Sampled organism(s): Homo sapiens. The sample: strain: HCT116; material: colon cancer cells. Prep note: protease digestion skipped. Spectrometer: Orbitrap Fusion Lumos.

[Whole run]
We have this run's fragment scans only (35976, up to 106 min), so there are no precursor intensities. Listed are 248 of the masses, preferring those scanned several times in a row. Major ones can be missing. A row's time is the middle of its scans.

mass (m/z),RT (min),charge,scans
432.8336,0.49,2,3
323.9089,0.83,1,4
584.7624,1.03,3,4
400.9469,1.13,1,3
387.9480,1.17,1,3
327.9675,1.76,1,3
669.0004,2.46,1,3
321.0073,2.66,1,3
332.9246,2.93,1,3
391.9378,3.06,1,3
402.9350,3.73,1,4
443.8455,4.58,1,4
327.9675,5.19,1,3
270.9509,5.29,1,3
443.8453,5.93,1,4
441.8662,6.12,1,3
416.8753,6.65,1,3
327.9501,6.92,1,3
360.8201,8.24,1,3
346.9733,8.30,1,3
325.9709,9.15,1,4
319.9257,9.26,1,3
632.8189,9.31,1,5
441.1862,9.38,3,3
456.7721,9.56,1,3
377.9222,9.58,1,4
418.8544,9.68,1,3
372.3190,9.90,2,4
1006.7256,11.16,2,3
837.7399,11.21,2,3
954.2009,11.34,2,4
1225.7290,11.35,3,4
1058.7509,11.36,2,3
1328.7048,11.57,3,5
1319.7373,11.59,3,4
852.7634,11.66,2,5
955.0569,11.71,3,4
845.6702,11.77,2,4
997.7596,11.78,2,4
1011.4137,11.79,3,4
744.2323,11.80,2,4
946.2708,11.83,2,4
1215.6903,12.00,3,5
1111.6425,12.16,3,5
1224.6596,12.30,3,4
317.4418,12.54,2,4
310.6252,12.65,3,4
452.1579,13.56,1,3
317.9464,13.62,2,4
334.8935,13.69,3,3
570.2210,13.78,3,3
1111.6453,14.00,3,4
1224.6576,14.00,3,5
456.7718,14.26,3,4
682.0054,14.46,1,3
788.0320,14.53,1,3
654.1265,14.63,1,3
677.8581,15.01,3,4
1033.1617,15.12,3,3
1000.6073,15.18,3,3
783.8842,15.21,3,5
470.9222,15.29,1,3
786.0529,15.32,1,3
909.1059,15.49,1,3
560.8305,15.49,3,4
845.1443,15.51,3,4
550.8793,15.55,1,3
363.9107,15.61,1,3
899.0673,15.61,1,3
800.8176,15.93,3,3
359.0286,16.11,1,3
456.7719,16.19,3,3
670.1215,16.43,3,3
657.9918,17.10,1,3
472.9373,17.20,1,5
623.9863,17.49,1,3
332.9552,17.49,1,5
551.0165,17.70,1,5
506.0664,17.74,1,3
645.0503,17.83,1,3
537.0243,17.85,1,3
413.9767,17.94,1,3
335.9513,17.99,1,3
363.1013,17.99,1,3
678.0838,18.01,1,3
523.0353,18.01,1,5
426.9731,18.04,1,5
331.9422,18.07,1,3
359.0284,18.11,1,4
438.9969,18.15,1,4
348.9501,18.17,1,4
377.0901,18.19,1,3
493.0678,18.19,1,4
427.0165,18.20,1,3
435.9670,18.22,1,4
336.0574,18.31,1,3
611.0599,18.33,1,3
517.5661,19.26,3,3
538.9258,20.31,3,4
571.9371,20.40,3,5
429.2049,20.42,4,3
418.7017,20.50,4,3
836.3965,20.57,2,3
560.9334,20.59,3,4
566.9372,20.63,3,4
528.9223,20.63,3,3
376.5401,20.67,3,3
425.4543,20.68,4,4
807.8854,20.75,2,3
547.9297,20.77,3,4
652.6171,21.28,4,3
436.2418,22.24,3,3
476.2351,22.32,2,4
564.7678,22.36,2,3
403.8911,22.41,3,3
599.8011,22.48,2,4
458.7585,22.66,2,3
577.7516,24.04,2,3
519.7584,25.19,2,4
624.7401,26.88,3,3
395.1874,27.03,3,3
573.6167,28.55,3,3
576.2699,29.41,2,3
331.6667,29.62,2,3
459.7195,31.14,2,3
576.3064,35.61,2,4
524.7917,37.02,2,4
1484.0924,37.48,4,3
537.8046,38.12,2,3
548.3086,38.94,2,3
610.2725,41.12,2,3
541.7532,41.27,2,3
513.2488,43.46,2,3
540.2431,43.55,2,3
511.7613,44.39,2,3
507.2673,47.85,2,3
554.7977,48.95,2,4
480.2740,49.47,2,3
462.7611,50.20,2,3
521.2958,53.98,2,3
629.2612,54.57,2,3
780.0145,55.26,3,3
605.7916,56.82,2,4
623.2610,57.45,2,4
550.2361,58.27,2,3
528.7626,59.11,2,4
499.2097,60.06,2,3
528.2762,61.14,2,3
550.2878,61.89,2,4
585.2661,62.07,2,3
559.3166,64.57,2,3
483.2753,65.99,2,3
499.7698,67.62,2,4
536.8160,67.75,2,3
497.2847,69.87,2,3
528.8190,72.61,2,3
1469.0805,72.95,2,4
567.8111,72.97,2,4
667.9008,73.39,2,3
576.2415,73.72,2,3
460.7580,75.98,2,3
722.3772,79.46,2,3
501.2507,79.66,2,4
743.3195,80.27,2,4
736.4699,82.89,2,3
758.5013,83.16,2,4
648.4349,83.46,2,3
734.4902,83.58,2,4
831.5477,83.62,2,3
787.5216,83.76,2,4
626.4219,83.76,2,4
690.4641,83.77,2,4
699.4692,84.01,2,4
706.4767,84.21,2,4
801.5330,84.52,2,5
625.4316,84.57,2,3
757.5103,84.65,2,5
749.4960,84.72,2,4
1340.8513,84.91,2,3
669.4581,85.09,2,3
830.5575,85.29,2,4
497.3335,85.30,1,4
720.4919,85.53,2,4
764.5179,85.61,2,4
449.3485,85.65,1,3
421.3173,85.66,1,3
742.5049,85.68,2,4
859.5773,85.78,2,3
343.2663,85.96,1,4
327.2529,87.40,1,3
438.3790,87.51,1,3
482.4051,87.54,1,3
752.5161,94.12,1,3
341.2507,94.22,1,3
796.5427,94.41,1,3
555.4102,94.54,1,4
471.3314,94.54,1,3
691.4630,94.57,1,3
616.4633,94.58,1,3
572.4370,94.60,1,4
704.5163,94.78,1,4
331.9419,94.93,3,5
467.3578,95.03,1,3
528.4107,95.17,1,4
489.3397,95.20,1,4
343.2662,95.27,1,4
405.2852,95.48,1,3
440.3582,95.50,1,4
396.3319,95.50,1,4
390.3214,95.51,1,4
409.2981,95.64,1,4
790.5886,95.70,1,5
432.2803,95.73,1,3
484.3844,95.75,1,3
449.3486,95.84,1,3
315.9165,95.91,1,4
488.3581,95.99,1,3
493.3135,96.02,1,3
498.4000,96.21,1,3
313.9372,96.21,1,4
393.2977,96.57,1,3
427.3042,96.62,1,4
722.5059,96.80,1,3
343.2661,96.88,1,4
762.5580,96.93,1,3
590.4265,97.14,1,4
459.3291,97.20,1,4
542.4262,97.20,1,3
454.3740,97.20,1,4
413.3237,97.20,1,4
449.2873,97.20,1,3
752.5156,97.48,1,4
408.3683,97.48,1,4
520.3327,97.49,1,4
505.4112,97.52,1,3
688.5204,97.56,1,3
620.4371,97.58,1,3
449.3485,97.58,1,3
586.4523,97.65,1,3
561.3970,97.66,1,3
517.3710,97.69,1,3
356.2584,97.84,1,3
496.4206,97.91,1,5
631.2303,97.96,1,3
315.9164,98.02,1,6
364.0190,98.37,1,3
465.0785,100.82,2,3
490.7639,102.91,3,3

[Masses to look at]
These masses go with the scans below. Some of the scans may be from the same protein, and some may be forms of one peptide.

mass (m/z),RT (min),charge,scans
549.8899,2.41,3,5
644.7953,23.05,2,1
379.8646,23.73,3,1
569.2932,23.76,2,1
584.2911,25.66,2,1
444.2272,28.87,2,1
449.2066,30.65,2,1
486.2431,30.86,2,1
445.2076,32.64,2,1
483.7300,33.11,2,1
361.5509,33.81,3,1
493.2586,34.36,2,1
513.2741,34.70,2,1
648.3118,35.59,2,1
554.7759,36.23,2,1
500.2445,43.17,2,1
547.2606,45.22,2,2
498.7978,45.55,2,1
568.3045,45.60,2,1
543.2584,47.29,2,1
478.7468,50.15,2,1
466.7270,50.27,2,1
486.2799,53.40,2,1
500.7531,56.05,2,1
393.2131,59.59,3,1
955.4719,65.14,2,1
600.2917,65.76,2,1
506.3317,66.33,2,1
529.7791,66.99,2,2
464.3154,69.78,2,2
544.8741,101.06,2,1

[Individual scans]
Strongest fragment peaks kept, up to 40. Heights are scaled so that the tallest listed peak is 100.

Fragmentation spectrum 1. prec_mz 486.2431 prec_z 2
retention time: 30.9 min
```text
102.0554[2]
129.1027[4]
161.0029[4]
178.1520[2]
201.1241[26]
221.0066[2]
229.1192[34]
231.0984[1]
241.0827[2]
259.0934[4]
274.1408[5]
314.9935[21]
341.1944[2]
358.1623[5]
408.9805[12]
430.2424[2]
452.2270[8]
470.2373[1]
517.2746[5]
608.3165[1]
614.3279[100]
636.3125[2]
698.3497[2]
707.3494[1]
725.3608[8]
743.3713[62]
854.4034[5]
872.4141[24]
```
Match: VEEPSRPSA [confident]
Annotated peaks: 274.1408 = y3 | 430.2424 = y4 | 517.2746 = y5 | 614.3279 = y6 | 743.3713 = y7 | 872.4141 = y8 | 229.1192 = b2 | 358.1623 = b3 | 698.3497 = b6 | 725.3608 = y7-H2O | 854.4034 = y8-H2O | 201.1241 = a2 | 231.0984 = EE-CO internal | 241.0827 = EE-H2O internal | 259.0934 = EE internal | 341.1944 = PSR internal | 470.2373 = EPSR internal | 102.0554 = Imm-E

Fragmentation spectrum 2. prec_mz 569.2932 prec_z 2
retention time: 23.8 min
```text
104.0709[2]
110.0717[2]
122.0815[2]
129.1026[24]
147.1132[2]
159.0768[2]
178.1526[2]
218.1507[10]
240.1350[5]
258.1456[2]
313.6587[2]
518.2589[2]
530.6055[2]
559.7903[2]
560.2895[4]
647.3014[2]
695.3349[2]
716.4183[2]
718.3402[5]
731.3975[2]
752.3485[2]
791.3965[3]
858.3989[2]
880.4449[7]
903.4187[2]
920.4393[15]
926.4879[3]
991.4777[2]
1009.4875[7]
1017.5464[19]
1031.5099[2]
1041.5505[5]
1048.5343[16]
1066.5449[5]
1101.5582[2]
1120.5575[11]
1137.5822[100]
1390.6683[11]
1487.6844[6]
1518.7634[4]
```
Match: KEKEEFEKA [confident]
Annotated peaks: 218.1507 = y2 | 752.3485 = y6 | 880.4449 = y7 | 1009.4875 = y8 | 258.1456 = b2 | 791.3965 = b6 | 920.4393 = b7 | 1048.5343 = b8 | 991.4777 = y8-H2O | 240.1350 = b2-H2O | 313.6587 = b5-H2O^2+ | 903.4187 = b7-NH3 | 1031.5099 = b8-NH3 | 560.2895 = precursor-H2O^2+ | 1137.5822 = precursor

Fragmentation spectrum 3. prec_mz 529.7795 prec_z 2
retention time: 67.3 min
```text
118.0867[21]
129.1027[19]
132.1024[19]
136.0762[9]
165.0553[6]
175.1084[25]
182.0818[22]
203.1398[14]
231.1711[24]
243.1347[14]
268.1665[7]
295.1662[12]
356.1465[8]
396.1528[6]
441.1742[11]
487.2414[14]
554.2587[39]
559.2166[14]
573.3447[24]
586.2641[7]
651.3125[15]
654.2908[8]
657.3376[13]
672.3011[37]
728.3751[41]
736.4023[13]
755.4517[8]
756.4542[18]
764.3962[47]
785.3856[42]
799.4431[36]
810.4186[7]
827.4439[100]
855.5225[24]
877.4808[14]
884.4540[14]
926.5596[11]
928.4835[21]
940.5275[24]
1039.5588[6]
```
Match: EEHYLIVGV [probable]
Annotated peaks: 118.0867 = y1 | 175.1084 = y2 | 396.1528 = b3 | 559.2166 = b4 | 672.3011 = b5 | 785.3856 = b6 | 884.4540 = b7 | 654.2908 = b5-H2O | 136.0762 = Imm-Y
Apparently also in the isolation window: STDHIPILY (2+, m/z 529.78): 182.0818 = y1 | 295.1662 = y2 | 441.1742 = b4 | 554.2587 = b5 | 651.3125 = b6 | 755.4517 = y6 | 764.3962 = b7 | 877.4808 = b8

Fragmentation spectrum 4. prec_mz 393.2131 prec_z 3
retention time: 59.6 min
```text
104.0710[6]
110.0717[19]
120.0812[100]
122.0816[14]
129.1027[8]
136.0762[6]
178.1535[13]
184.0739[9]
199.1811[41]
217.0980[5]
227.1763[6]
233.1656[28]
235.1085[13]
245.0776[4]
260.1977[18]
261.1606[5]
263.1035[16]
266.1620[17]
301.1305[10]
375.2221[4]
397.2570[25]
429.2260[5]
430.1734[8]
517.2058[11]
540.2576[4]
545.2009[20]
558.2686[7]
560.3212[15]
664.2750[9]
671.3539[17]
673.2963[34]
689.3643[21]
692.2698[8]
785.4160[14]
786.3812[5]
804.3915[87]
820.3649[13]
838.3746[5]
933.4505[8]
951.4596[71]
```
Match: LLFDEYHKL [confident]
Annotated peaks: 260.1977 = y2 | 397.2570 = y3 | 560.3212 = y4 | 689.3643 = y5 | 804.3915 = y6 | 951.4596 = y7 | 227.1763 = b2 | 671.3539 = y5-H2O | 786.3812 = y6-H2O | 933.4505 = y7-H2O | 199.1811 = a2 | 233.1656 = LF-CO internal | 235.1085 = FD-CO internal | 245.0776 = DE internal | 261.1606 = LF internal | 263.1035 = FD internal | 266.1620 = HK internal | 301.1305 = YH internal | 429.2260 = YHK internal | 430.1734 = EYH internal | 545.2009 = DEYH internal | 558.2686 = EYHK internal | 110.0717 = Imm-H | 120.0812 = Imm-F | 136.0762 = Imm-Y

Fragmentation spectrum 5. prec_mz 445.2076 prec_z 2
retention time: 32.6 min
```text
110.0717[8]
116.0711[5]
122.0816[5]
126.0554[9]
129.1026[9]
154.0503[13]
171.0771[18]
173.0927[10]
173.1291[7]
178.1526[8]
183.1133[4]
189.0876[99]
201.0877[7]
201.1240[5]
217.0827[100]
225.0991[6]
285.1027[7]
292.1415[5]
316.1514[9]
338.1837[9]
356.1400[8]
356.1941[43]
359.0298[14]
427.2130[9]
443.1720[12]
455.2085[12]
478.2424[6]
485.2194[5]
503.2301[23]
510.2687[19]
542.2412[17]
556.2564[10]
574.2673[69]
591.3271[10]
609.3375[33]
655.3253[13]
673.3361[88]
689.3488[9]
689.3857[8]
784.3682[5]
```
Match: SEVAM[Oxidation]HSL [confident]
Annotated peaks: 356.1941 = y3 | 503.2301 = y4 | 574.2673 = y5 | 673.3361 = y6 | 217.0827 = b2 | 316.1514 = b3 | 201.1240 = y2-H2O | 338.1837 = y3-H2O | 485.2194 = y4-H2O | 510.2687 = y5-CH4SO | 556.2564 = y5-H2O | 609.3375 = y6-CH4SO | 655.3253 = y6-H2O | 784.3682 = y7-H2O | 189.0876 = a2 | 225.0991 = HS internal | 285.1027 = M[Oxidation]H internal | 356.1400 = AM[Oxidation]H internal | 443.1720 = AM[Oxidation]HS internal | 455.2085 = VAM[Oxidation]H internal | 110.0717 = Imm-H

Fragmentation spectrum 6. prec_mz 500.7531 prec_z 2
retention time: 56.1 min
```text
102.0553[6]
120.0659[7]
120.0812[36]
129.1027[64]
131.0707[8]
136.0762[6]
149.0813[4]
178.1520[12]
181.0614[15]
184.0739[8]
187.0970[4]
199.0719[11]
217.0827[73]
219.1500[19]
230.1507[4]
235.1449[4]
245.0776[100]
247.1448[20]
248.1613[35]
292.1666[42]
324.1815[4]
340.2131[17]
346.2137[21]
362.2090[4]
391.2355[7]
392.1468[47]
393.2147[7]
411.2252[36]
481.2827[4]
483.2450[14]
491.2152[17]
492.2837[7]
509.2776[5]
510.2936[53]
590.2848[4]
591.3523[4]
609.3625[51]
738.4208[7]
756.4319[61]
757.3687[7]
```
Match: DEFVVYKT [confident]
Annotated peaks: 120.0659 = y1 | 248.1613 = y2 | 411.2252 = y3 | 510.2936 = y4 | 609.3625 = y5 | 756.4319 = y6 | 245.0776 = b2 | 392.1468 = b3 | 491.2152 = b4 | 590.2848 = b5 | 102.0553 = y1-H2O | 230.1507 = y2-H2O | 393.2147 = y3-H2O | 492.2837 = y4-H2O | 591.3523 = y5-H2O | 738.4208 = y6-H2O | 217.0827 = a2 | 219.1500 = FV-CO internal | 247.1448 = FV internal | 292.1666 = YK internal | 346.2137 = FVV internal | 362.2090 = VVY internal | 391.2355 = VYK internal | 509.2776 = FVVY internal | 120.0812 = Imm-F | 136.0762 = Imm-Y

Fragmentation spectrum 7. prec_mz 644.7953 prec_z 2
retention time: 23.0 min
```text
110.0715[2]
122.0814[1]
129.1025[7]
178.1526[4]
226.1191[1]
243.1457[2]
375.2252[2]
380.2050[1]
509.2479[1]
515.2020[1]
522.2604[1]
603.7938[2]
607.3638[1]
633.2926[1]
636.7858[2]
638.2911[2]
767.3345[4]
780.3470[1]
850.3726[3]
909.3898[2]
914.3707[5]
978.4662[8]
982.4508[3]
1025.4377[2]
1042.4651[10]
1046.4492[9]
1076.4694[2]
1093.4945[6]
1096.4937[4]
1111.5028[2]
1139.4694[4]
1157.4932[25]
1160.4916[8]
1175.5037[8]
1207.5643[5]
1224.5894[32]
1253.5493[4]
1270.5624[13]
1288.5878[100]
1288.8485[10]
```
Match: KNHEEEM[Oxidation]KDL [confident]
Annotated peaks: 375.2252 = y3 | 522.2604 = y4 | 780.3470 = y6 | 909.3898 = y7 | 1046.4492 = y8 | 1160.4916 = y9 | 243.1457 = b2 | 380.2050 = b3 | 509.2479 = b4 | 638.2911 = b5 | 767.3345 = b6 | 914.3707 = b7 | 1042.4651 = b8 | 1157.4932 = b9 | 633.2926 = y5-H2O | 982.4508 = y8-CH4SO | 1096.4937 = y9-CH4SO | 226.1191 = b2-NH3 | 850.3726 = b7-CH4SO | 978.4662 = b8-CH4SO | 1025.4377 = b8-NH3 | 1093.4945 = b9-CH4SO | 1288.5878 = precursor | 110.0715 = Imm-H

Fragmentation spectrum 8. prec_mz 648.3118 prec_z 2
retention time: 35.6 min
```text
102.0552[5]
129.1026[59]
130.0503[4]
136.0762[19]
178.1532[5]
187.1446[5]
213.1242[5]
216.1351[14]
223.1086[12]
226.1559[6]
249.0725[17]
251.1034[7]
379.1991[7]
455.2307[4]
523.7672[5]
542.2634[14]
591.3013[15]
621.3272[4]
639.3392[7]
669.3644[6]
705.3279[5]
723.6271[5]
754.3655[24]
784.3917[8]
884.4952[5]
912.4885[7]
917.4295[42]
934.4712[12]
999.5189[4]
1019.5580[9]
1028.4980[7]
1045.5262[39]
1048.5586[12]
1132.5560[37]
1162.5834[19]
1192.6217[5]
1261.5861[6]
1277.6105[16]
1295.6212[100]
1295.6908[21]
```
Match: YSKYYKTIDD [confident]
Annotated peaks: 249.0725 = y2 | 591.3013 = y5 | 754.3655 = y6 | 917.4295 = y7 | 1045.5262 = y8 | 1132.5560 = y9 | 251.1034 = b2 | 379.1991 = b3 | 542.2634 = b4 | 705.3279 = b5 | 934.4712 = b7 | 1162.5834 = b9 | 1028.4980 = y8-NH3 | 223.1086 = a2 | 1295.6212 = precursor | 216.1351 = SK internal | 455.2307 = KYY internal | 136.0762 = Imm-Y

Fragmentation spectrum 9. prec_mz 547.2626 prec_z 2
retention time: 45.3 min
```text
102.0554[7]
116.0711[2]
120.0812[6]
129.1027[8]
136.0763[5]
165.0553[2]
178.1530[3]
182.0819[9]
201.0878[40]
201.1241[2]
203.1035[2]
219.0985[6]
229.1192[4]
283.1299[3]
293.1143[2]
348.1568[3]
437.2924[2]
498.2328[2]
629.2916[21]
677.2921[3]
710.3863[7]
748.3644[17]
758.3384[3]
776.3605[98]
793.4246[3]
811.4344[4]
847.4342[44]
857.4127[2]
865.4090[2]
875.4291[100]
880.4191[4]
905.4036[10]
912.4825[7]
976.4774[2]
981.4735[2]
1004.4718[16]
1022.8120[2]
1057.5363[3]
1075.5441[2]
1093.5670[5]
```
Match: VEREDFVEA [confident]
Annotated peaks: 219.0985 = y2 | 865.4090 = y7 | 229.1192 = b2 | 629.2916 = b5 | 776.3605 = b6 | 875.4291 = b7 | 1004.4718 = b8 | 201.0878 = y2-H2O | 857.4127 = b7-H2O | 201.1241 = a2 | 748.3644 = a6 | 847.4342 = a7 | 976.4774 = a8 | 102.0554 = Imm-E | 120.0812 = Imm-F

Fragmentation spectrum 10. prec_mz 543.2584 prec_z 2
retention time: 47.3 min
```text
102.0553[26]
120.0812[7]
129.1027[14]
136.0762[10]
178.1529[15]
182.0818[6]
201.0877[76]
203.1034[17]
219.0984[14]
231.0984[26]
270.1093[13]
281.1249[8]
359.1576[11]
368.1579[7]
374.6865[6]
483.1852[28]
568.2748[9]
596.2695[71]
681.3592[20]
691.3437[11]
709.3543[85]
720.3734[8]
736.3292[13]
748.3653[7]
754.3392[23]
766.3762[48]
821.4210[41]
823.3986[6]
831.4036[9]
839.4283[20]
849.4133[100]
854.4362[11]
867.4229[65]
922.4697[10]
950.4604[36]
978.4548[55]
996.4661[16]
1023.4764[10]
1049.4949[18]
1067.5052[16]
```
Match: TEHDLLGTEA [confident]
Annotated peaks: 219.0984 = y2 | 231.0984 = b2 | 368.1579 = b3 | 483.1852 = b4 | 596.2695 = b5 | 709.3543 = b6 | 766.3762 = b7 | 867.4229 = b8 | 996.4661 = b9 | 201.0877 = y2-H2O | 359.1576 = y4-H2O | 691.3437 = b6-H2O | 748.3653 = b7-H2O | 374.6865 = b7-H2O^2+ | 849.4133 = b8-H2O | 978.4548 = b9-H2O | 203.1034 = a2 | 568.2748 = a5 | 681.3592 = a6 | 839.4283 = a8 | 102.0553 = Imm-E

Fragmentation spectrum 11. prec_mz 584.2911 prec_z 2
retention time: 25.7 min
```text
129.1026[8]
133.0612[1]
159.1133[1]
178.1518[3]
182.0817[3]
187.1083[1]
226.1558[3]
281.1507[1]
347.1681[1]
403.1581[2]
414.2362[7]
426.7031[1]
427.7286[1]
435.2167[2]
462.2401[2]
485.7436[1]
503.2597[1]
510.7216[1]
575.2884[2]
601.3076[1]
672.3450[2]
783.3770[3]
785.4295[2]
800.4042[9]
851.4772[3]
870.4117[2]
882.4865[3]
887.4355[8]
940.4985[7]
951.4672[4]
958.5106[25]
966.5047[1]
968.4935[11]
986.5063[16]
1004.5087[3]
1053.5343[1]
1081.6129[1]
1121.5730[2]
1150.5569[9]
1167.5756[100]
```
Match: NSDRKAQSVY [confident]
Annotated peaks: 182.0817 = y1 | 281.1507 = y2 | 851.4772 = y7 | 966.5047 = y8 | 1053.5343 = y9 | 601.3076 = b5 | 672.3450 = b6 | 800.4042 = b7 | 887.4355 = b8 | 986.5063 = b9 | 783.3770 = b7-NH3 | 870.4117 = b8-NH3 | 435.2167 = b8-H2O^2+ | 968.4935 = b9-H2O | 958.5106 = a9 | 575.2884 = precursor-H2O^2+ | 1167.5756 = precursor

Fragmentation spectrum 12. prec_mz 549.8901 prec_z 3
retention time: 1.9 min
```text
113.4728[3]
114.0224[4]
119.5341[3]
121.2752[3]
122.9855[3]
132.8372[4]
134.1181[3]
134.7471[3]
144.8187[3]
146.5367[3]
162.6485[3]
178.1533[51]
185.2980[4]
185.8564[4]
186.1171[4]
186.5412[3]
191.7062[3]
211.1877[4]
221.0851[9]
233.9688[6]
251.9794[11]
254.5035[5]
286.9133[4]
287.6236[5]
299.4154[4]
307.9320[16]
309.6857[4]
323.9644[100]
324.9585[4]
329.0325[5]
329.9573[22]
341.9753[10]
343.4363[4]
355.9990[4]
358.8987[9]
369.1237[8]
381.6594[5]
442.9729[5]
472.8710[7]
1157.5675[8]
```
Match: no peptide assigned

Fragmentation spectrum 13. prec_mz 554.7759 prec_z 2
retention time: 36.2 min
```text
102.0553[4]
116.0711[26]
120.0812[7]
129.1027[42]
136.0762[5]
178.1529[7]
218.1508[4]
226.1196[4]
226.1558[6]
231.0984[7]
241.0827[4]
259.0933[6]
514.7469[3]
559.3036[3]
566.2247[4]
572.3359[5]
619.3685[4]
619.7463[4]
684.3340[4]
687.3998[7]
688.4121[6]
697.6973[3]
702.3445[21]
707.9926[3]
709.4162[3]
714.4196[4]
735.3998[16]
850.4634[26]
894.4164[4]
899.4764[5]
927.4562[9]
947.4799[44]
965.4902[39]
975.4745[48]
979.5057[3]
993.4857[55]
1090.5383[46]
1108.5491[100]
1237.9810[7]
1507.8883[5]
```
Match: EEYKRMGVP [confident]
Annotated peaks: 116.0711 = y1 | 559.3036 = y5 | 687.3998 = y6 | 850.4634 = y7 | 979.5057 = y8 | 259.0933 = b2 | 894.4164 = b7 | 993.4857 = b8 | 241.0827 = b2-H2O | 975.4745 = b8-H2O | 102.0553 = a1 | 231.0984 = a2 | 965.4902 = a8 | 1108.5491 = precursor | 136.0762 = Imm-Y

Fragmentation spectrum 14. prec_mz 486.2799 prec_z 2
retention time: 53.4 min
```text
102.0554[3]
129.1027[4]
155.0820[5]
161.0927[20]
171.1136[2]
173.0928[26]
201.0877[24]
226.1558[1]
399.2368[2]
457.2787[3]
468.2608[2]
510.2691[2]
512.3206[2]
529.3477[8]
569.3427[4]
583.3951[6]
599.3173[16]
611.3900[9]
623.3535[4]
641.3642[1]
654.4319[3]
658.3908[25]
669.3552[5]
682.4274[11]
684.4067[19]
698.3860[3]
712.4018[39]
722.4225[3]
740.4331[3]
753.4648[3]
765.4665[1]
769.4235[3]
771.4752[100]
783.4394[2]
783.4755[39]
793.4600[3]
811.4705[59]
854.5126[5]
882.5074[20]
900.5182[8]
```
Match: AELERIQI [probable]
Annotated peaks: 529.3477 = y4 | 658.3908 = y5 | 771.4752 = y6 | 900.5182 = y7 | 201.0877 = b2 | 599.3173 = b5 | 712.4018 = b6 | 512.3206 = y4-NH3 | 641.3642 = y5-NH3 | 753.4648 = y6-H2O | 882.5074 = y7-H2O | 173.0928 = a2 | 684.4067 = a6 | 399.2368 = LER internal | 102.0554 = Imm-E

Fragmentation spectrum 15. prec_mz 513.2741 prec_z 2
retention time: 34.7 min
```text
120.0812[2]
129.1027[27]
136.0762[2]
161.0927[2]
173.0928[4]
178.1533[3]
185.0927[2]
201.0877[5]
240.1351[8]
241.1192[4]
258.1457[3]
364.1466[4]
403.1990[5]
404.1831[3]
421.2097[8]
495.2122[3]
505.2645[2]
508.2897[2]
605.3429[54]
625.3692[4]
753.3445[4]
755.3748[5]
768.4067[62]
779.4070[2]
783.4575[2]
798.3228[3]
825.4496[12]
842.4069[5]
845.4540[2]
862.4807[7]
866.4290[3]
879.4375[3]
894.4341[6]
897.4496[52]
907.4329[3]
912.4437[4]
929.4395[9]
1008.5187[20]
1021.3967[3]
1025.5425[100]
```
Match: KEYPAVRY [confident]
Annotated peaks: 508.2897 = y4 | 605.3429 = y5 | 768.4067 = y6 | 897.4496 = y7 | 258.1457 = b2 | 421.2097 = b3 | 879.4375 = y7-H2O | 240.1351 = b2-H2O | 241.1192 = b2-NH3 | 403.1990 = b3-H2O | 404.1831 = b3-NH3 | 1025.5425 = precursor | 136.0762 = Imm-Y

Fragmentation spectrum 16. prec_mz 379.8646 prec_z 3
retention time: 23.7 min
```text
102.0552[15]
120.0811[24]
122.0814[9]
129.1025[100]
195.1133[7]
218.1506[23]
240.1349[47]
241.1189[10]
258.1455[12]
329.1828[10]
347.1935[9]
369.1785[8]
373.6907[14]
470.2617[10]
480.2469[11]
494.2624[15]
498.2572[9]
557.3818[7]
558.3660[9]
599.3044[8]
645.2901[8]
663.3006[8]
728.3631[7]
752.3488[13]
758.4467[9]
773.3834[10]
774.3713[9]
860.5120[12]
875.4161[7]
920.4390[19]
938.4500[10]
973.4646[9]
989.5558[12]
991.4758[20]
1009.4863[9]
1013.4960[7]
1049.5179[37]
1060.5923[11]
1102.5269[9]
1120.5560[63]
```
The same neutral mass as scan 2, in a different charge state and at about the same time. The peaks in common include scan 2's b2, b7, y2, y6 and y8.
Match: KEKEEFEKA [confident]
Annotated peaks: 218.1506 = y2 | 347.1935 = y3 | 494.2624 = y4 | 752.3488 = y6 | 1009.4863 = y8 | 258.1455 = b2 | 920.4390 = b7 | 329.1828 = y3-H2O | 991.4758 = y8-H2O | 240.1349 = b2-H2O | 241.1189 = b2-NH3 | 498.2572 = b4-NH3 | 773.3834 = b6-H2O | 774.3713 = b6-NH3 | 102.0552 = Imm-E | 120.0811 = Imm-F

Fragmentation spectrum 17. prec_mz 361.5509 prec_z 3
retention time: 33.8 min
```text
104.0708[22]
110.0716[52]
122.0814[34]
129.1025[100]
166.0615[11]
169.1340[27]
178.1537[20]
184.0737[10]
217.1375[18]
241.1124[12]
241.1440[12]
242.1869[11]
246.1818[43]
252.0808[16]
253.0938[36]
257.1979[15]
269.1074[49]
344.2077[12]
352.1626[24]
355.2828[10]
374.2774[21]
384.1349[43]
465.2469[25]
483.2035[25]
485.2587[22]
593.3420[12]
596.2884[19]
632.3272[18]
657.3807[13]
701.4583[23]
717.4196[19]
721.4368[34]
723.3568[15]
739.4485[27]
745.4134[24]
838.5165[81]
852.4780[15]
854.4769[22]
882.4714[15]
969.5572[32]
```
Match: IMHDVIKKV [confident]
Annotated peaks: 246.1818 = y2 | 374.2774 = y3 | 701.4583 = y6 | 838.5165 = y7 | 969.5572 = y8 | 596.2884 = b5 | 217.1375 = a2 | 352.1626 = HDV internal | 384.1349 = MHD internal | 465.2469 = HDVI internal | 483.2035 = MHDV internal | 110.0716 = Imm-H

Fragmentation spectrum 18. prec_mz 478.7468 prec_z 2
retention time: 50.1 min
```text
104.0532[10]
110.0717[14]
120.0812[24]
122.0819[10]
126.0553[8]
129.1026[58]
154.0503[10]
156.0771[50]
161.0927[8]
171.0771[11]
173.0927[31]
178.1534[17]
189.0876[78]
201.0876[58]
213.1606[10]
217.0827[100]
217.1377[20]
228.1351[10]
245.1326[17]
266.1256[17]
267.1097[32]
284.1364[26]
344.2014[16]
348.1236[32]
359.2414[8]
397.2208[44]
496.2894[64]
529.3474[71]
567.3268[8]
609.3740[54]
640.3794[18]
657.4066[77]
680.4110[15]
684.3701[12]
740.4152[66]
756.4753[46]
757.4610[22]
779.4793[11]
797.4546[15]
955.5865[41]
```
Match: SEMLVIQH [confident]
Annotated peaks: 156.0771 = y1 | 284.1364 = y2 | 397.2208 = y3 | 496.2894 = y4 | 609.3740 = y5 | 740.4152 = y6 | 217.0827 = b2 | 348.1236 = b3 | 266.1256 = y2-H2O | 267.1097 = y2-NH3 | 189.0876 = a2 | 213.1606 = LV internal | 217.1377 = ML-CO internal | 245.1326 = ML internal | 344.2014 = MLV internal | 104.0532 = Imm-M | 110.0717 = Imm-H

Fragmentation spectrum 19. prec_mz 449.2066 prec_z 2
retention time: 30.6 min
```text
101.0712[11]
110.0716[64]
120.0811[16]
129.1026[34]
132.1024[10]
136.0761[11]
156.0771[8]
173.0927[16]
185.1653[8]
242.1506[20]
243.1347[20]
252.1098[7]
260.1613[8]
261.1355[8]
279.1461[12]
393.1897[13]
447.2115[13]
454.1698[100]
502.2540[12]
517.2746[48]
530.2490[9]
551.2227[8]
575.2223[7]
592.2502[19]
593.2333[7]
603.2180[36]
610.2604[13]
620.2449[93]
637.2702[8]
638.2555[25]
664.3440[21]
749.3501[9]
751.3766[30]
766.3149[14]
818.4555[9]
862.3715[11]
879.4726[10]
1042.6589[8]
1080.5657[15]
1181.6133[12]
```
Match: HSDNPSQL [confident]
Annotated peaks: 132.1024 = y1 | 260.1613 = y2 | 454.1698 = b4 | 551.2227 = b5 | 638.2555 = b6 | 766.3149 = b7 | 242.1506 = y2-H2O | 243.1347 = y2-NH3 | 620.2449 = b6-H2O | 610.2604 = a6 | 101.0712 = Imm-Q | 110.0716 = Imm-H

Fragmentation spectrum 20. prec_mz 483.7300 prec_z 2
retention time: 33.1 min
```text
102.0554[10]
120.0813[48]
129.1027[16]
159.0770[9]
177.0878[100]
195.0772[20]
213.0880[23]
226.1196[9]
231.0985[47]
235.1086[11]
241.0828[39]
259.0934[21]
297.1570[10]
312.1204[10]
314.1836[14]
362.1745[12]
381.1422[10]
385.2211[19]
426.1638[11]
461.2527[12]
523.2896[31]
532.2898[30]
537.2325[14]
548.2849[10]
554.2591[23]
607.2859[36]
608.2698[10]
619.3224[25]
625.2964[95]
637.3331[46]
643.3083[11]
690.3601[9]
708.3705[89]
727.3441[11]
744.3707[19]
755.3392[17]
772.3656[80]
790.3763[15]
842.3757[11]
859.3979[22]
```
Match: EEANKAFSA [confident]
Annotated peaks: 177.0878 = y2 | 523.2896 = y5 | 637.3331 = y6 | 708.3705 = y7 | 259.0934 = b2 | 643.3083 = b6 | 790.3763 = b7 | 159.0770 = y2-H2O | 619.3224 = y6-H2O | 690.3601 = y7-H2O | 241.0828 = b2-H2O | 312.1204 = b3-H2O | 426.1638 = b4-H2O | 554.2591 = b5-H2O | 625.2964 = b6-H2O | 772.3656 = b7-H2O | 859.3979 = b8-H2O | 102.0554 = a1 | 231.0985 = a2 | 235.1086 = FS internal | 314.1836 = ANK internal | 385.2211 = ANKA internal | 461.2527 = NKAF internal | 120.0813 = Imm-F

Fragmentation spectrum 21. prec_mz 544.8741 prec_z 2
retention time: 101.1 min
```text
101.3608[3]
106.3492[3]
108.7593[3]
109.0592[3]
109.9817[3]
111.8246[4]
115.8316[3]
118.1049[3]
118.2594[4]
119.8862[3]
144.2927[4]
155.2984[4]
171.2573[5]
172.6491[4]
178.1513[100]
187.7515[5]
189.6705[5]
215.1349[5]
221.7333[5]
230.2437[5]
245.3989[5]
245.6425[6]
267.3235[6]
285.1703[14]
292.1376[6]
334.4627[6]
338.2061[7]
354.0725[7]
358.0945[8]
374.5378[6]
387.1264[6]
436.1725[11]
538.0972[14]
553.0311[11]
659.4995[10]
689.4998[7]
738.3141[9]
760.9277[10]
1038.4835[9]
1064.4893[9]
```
Match: unidentified

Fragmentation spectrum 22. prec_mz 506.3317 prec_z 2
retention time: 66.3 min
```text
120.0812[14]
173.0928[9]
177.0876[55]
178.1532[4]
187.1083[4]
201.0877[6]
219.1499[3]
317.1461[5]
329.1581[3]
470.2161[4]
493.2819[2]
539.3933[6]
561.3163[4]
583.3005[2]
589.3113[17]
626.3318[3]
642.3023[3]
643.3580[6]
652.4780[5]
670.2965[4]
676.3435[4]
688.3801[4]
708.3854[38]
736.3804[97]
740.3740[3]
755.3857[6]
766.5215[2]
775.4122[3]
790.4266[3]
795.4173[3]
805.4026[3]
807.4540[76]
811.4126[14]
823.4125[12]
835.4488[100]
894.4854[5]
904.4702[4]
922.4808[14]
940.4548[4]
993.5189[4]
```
Match: KLALLINQV [probable]
Annotated peaks: 539.3933 = b5 | 652.4780 = b6 | 766.5215 = b7

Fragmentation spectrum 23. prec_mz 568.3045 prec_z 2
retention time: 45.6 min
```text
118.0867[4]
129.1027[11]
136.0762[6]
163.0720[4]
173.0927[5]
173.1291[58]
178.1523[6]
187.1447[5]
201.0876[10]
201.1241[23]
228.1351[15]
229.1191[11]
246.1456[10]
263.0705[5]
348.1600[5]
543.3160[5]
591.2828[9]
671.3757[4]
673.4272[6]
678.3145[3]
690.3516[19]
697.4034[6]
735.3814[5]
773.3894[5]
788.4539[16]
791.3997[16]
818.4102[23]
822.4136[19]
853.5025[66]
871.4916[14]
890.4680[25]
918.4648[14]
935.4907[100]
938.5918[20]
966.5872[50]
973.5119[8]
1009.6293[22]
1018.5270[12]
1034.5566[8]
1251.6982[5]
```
Match: TVM[Oxidation]DSKIVQV [confident]
Annotated peaks: 118.0867 = y1 | 246.1456 = y2 | 673.4272 = y6 | 788.4539 = y7 | 935.4907 = y8 | 1034.5566 = y9 | 201.1241 = b2 | 348.1600 = b3 | 678.3145 = b6 | 791.3997 = b7 | 890.4680 = b8 | 1018.5270 = b9 | 228.1351 = y2-H2O | 229.1191 = y2-NH3 | 871.4916 = y8-CH4SO | 918.4648 = y8-NH3 | 773.3894 = b7-H2O | 173.1291 = a2 | 263.0705 = M[Oxidation]D internal

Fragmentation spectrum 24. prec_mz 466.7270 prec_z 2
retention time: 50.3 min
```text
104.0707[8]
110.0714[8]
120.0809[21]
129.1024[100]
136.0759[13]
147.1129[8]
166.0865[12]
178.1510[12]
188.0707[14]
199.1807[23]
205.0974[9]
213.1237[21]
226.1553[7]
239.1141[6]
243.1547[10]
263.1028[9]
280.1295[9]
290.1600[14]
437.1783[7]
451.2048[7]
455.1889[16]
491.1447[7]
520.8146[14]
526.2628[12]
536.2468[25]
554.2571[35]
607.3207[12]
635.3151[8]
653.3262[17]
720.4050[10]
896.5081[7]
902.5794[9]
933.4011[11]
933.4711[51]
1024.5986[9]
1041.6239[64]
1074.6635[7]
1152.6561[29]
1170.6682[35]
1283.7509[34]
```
Match: HTDTVVNF [confident]
Annotated peaks: 166.0865 = y1 | 280.1295 = y2 | 239.1141 = b2 | 455.1889 = b4 | 554.2571 = b5 | 653.3262 = b6 | 263.1028 = y2-NH3 | 437.1783 = b4-H2O | 536.2468 = b5-H2O | 635.3151 = b6-H2O | 526.2628 = a5 | 110.0714 = Imm-H | 120.0809 = Imm-F

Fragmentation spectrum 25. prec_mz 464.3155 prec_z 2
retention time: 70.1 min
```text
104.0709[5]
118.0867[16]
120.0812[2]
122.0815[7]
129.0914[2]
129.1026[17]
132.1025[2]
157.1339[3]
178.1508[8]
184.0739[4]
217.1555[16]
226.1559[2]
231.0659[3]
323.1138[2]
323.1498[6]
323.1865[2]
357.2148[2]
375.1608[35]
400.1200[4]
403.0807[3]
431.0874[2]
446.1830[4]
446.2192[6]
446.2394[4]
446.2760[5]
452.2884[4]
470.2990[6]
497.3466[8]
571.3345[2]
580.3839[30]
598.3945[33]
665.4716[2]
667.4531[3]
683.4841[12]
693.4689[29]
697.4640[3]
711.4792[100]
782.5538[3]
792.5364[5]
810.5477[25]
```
Match: KLAALTLVV [confident]
Annotated peaks: 118.0867 = y1 | 217.1555 = y2 | 497.3466 = b5 | 598.3945 = b6 | 711.4792 = b7 | 810.5477 = b8 | 580.3839 = b6-H2O | 693.4689 = b7-H2O | 792.5364 = b8-H2O | 683.4841 = a7 | 782.5538 = a8 | 357.2148 = AALT internal

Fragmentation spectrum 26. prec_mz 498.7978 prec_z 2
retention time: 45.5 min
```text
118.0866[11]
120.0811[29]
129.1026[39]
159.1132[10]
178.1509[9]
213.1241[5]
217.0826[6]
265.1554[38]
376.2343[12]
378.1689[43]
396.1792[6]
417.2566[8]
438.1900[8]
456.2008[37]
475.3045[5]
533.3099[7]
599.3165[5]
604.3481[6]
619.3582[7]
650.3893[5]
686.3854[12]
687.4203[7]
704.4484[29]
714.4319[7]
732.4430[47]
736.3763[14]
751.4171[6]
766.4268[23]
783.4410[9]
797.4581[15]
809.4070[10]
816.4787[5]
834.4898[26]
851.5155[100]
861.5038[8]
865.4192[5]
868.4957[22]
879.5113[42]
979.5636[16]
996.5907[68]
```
Match: KAFKGSIFV [confident]
Annotated peaks: 118.0866 = y1 | 265.1554 = y2 | 650.3893 = y6 | 797.4581 = y7 | 868.4957 = y8 | 475.3045 = b4 | 619.3582 = b6 | 732.4430 = b7 | 879.5113 = b8 | 714.4319 = b7-H2O | 861.5038 = b8-H2O | 704.4484 = a7 | 851.5155 = a8 | 996.5907 = precursor | 120.0811 = Imm-F

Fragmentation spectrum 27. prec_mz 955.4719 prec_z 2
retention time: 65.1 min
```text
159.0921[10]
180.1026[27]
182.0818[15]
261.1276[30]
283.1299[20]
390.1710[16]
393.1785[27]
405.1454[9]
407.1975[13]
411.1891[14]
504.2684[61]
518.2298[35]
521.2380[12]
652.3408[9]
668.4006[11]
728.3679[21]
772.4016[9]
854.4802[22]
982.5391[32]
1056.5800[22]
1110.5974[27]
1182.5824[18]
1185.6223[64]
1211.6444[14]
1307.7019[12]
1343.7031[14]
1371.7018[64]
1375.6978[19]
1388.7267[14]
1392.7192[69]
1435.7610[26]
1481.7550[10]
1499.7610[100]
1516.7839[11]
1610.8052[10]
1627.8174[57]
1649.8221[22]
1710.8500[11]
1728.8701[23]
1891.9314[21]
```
Match: LM[Oxidation]EQPIKVTEWQQTY [confident]
Annotated peaks: 182.0818 = y1 | 283.1299 = y2 | 411.1891 = y3 | 1182.5824 = y9 | 1392.7192 = y11 | 1649.8221 = y13 | 261.1276 = b2 | 390.1710 = b3 | 518.2298 = b4 | 728.3679 = b6 | 1056.5800 = b9 | 1185.6223 = b10 | 1371.7018 = b11 | 1499.7610 = b12 | 1627.8174 = b13 | 1728.8701 = b14 | 393.1785 = y3-H2O | 521.2380 = y4-H2O | 1375.6978 = y11-NH3 | 1307.7019 = b11-CH4SO | 1435.7610 = b12-CH4SO | 1481.7550 = b12-H2O | 1610.8052 = b13-NH3 | 1710.8500 = b14-H2O | 1343.7031 = a11 | 405.1454 = M[Oxidation]EQ internal | 668.4006 = PIKVTE internal | 159.0921 = Imm-W

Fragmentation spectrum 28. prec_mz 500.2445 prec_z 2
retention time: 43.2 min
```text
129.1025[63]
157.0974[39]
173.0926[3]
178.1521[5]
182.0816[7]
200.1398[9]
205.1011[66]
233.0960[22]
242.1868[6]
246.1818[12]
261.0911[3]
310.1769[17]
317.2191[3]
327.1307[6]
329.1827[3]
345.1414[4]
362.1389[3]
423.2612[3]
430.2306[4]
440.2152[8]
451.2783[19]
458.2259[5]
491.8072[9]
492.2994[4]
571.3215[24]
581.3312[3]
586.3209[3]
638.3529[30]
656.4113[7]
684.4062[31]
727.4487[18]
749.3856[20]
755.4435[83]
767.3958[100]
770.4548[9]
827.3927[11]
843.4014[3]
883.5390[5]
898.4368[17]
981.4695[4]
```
Match: TMEGGTLKY [confident]
Annotated peaks: 182.0816 = y1 | 310.1769 = y2 | 423.2612 = y3 | 581.3312 = y5 | 638.3529 = y6 | 767.3958 = y7 | 898.4368 = y8 | 233.0960 = b2 | 362.1389 = b3 | 749.3856 = y7-H2O | 205.1011 = a2 | 242.1868 = LK internal | 261.0911 = ME internal | 329.1827 = GGTL internal | 345.1414 = EGGT internal

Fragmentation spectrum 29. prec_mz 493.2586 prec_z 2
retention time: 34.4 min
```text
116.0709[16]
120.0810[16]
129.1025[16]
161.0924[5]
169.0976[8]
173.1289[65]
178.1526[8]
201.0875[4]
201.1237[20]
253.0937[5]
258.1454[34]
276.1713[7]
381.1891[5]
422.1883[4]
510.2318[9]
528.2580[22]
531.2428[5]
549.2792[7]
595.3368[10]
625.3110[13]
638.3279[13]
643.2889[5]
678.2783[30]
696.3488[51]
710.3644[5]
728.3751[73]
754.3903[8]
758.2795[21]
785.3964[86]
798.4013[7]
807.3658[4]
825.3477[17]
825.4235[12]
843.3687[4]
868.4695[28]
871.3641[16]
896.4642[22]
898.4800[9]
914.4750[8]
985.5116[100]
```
Match: SLFKHDPAA [confident]
Annotated peaks: 161.0924 = y2 | 258.1454 = y3 | 510.2318 = y5 | 638.3279 = y6 | 785.3964 = y7 | 898.4800 = y8 | 201.1237 = b2 | 728.3751 = b6 | 825.4235 = b7 | 896.4642 = b8 | 595.3368 = b5-H2O | 710.3644 = b6-H2O | 173.1289 = a2 | 868.4695 = a8 | 985.5116 = precursor | 169.0976 = PA internal | 253.0937 = HD internal | 276.1713 = FK internal | 381.1891 = KHD internal | 528.2580 = FKHD internal | 120.0810 = Imm-F

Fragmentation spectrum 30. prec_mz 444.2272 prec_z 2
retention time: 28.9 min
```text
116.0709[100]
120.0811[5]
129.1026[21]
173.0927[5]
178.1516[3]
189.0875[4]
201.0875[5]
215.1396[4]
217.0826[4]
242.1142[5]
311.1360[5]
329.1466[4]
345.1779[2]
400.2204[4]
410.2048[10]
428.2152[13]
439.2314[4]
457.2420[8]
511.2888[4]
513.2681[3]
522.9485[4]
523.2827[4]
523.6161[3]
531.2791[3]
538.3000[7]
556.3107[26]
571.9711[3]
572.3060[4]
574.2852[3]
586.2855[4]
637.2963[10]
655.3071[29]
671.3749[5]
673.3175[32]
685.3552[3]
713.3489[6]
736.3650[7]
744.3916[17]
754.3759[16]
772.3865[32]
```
Match: SEKPGSSVP [confident]
Annotated peaks: 116.0709 = y1 | 215.1396 = y2 | 671.3749 = y7 | 217.0826 = b2 | 345.1779 = b3 | 586.2855 = b6 | 673.3175 = b7 | 772.3865 = b8 | 428.2152 = y5-H2O | 655.3071 = b7-H2O | 754.3759 = b8-H2O | 189.0875 = a2 | 744.3916 = a8 | 242.1142 = PGS internal | 329.1466 = PGSS internal

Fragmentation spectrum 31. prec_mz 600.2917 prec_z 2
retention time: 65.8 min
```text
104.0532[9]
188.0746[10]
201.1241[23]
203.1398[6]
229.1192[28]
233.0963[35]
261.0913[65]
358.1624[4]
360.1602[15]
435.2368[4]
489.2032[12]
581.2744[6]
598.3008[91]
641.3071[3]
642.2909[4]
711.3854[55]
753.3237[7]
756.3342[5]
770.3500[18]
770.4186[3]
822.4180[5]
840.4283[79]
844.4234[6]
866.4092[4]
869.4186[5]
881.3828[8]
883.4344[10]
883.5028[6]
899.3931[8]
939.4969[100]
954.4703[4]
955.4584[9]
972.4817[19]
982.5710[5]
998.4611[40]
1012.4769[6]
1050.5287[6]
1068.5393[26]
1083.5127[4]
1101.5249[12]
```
Match: MEVELPYRY [confident]
Annotated peaks: 598.3008 = y4 | 711.3854 = y5 | 840.4283 = y6 | 939.4969 = y7 | 1068.5393 = y8 | 261.0913 = b2 | 360.1602 = b3 | 489.2032 = b4 | 581.2744 = y4-NH3 | 822.4180 = y6-H2O | 1050.5287 = y8-H2O | 233.0963 = a2 | 358.1624 = EVE internal | 104.0532 = Imm-M
Apparently also in the isolation window: VEQDFHLEIA (2+, m/z 600.80): 203.1398 = y2 | 229.1192 = b2 | 756.3342 = b6 | 844.4234 = y7 | 869.4186 = b7 | 972.4817 = y8 | 998.4611 = b8 | 1101.5249 = y9

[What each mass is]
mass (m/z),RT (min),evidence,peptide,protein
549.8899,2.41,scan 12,unknown,-
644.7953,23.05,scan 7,KNHEEEM[Oxidation]KDL,"KRT10 (or a close relative), a contaminant"
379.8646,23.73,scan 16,KEKEEFEKA,UTP6
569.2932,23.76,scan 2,KEKEEFEKA,UTP6
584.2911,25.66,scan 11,NSDRKAQSVY,SLFN5
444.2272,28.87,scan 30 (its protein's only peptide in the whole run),SEKPGSSVP,NUP153 (rests on one peptide)
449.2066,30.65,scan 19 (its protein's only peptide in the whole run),HSDNPSQL,HSD17B7 (rests on one peptide)
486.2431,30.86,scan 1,VEEPSRPSA,FOXM1
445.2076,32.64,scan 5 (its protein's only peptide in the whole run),SEVAM[Oxidation]HSL,BIK (rests on one peptide)
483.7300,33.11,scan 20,EEANKAFSA,TRRAP
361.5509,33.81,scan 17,IMHDVIKKV,STXBP1
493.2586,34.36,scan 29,SLFKHDPAA,JUP
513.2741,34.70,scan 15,KEYPAVRY,STXBP1
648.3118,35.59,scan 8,YSKYYKTIDD,"KRT10 (or a close relative), a contaminant"
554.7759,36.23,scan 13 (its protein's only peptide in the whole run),EEYKRMGVP,MTMR6 (rests on one peptide)
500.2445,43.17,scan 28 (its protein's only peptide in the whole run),TMEGGTLKY,PLCG2 (rests on one peptide)
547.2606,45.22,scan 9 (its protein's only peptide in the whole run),VEREDFVEA,ABTB1 (rests on one peptide)
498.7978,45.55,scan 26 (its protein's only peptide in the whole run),KAFKGSIFV,SSB (rests on one peptide)
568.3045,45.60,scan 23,TVM[Oxidation]DSKIVQV,KPNA1 (or a close relative)
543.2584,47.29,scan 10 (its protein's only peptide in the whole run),TEHDLLGTEA,GPAA1 (rests on one peptide)
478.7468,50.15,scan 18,SEMLVIQH,FOXM1
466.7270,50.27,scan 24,HTDTVVNF,TRRAP
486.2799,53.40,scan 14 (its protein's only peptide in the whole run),AELERIQI,SPOCK2 (rests on one peptide)
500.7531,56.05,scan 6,DEFVVYKT,PARP4
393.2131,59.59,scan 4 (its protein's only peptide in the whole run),LLFDEYHKL,MELK (rests on one peptide)
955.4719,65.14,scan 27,LM[Oxidation]EQPIKVTEWQQTY,JUP
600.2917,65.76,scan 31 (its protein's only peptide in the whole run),MEVELPYRY,SGPP1 (rests on one peptide)
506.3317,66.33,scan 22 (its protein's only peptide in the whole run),KLALLINQV,SLC5A5 (rests on one peptide)
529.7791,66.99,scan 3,EEHYLIVGV,DIP2B (or a close relative)
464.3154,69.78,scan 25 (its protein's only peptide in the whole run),KLAALTLVV,SURF4 (rests on one peptide)
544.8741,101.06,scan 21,unknown,-

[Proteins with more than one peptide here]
- Scans 1 and 18: 2 peptides of Forkhead box protein M1 (FOXM1, Q08050). These scans cover residues 219-227 and 528-535 of its 763 residues.
- Scans 7 and 8: 2 peptides of Keratin, type I cytoskeletal 10 (KRT10, P13645), a common contaminant. These scans cover residues 196-205 and 285-294 of its 584 residues.
- Scans 15 and 17: 2 peptides of Syntaxin-binding protein 1 (STXBP1, P61764). These scans cover residues 14-22 and 184-191 of its 594 residues.
- Scans 20 and 24: 2 peptides of Transformation/transcription domain-associated protein (TRRAP, Q9Y4A5). These scans cover residues 2093-2100 and 3136-3144 of its 3859 residues.
- Scans 27 and 29: 2 peptides of Junction plakoglobin (JUP, P14923). These scans cover residues 6-20 and 671-679 of its 745 residues.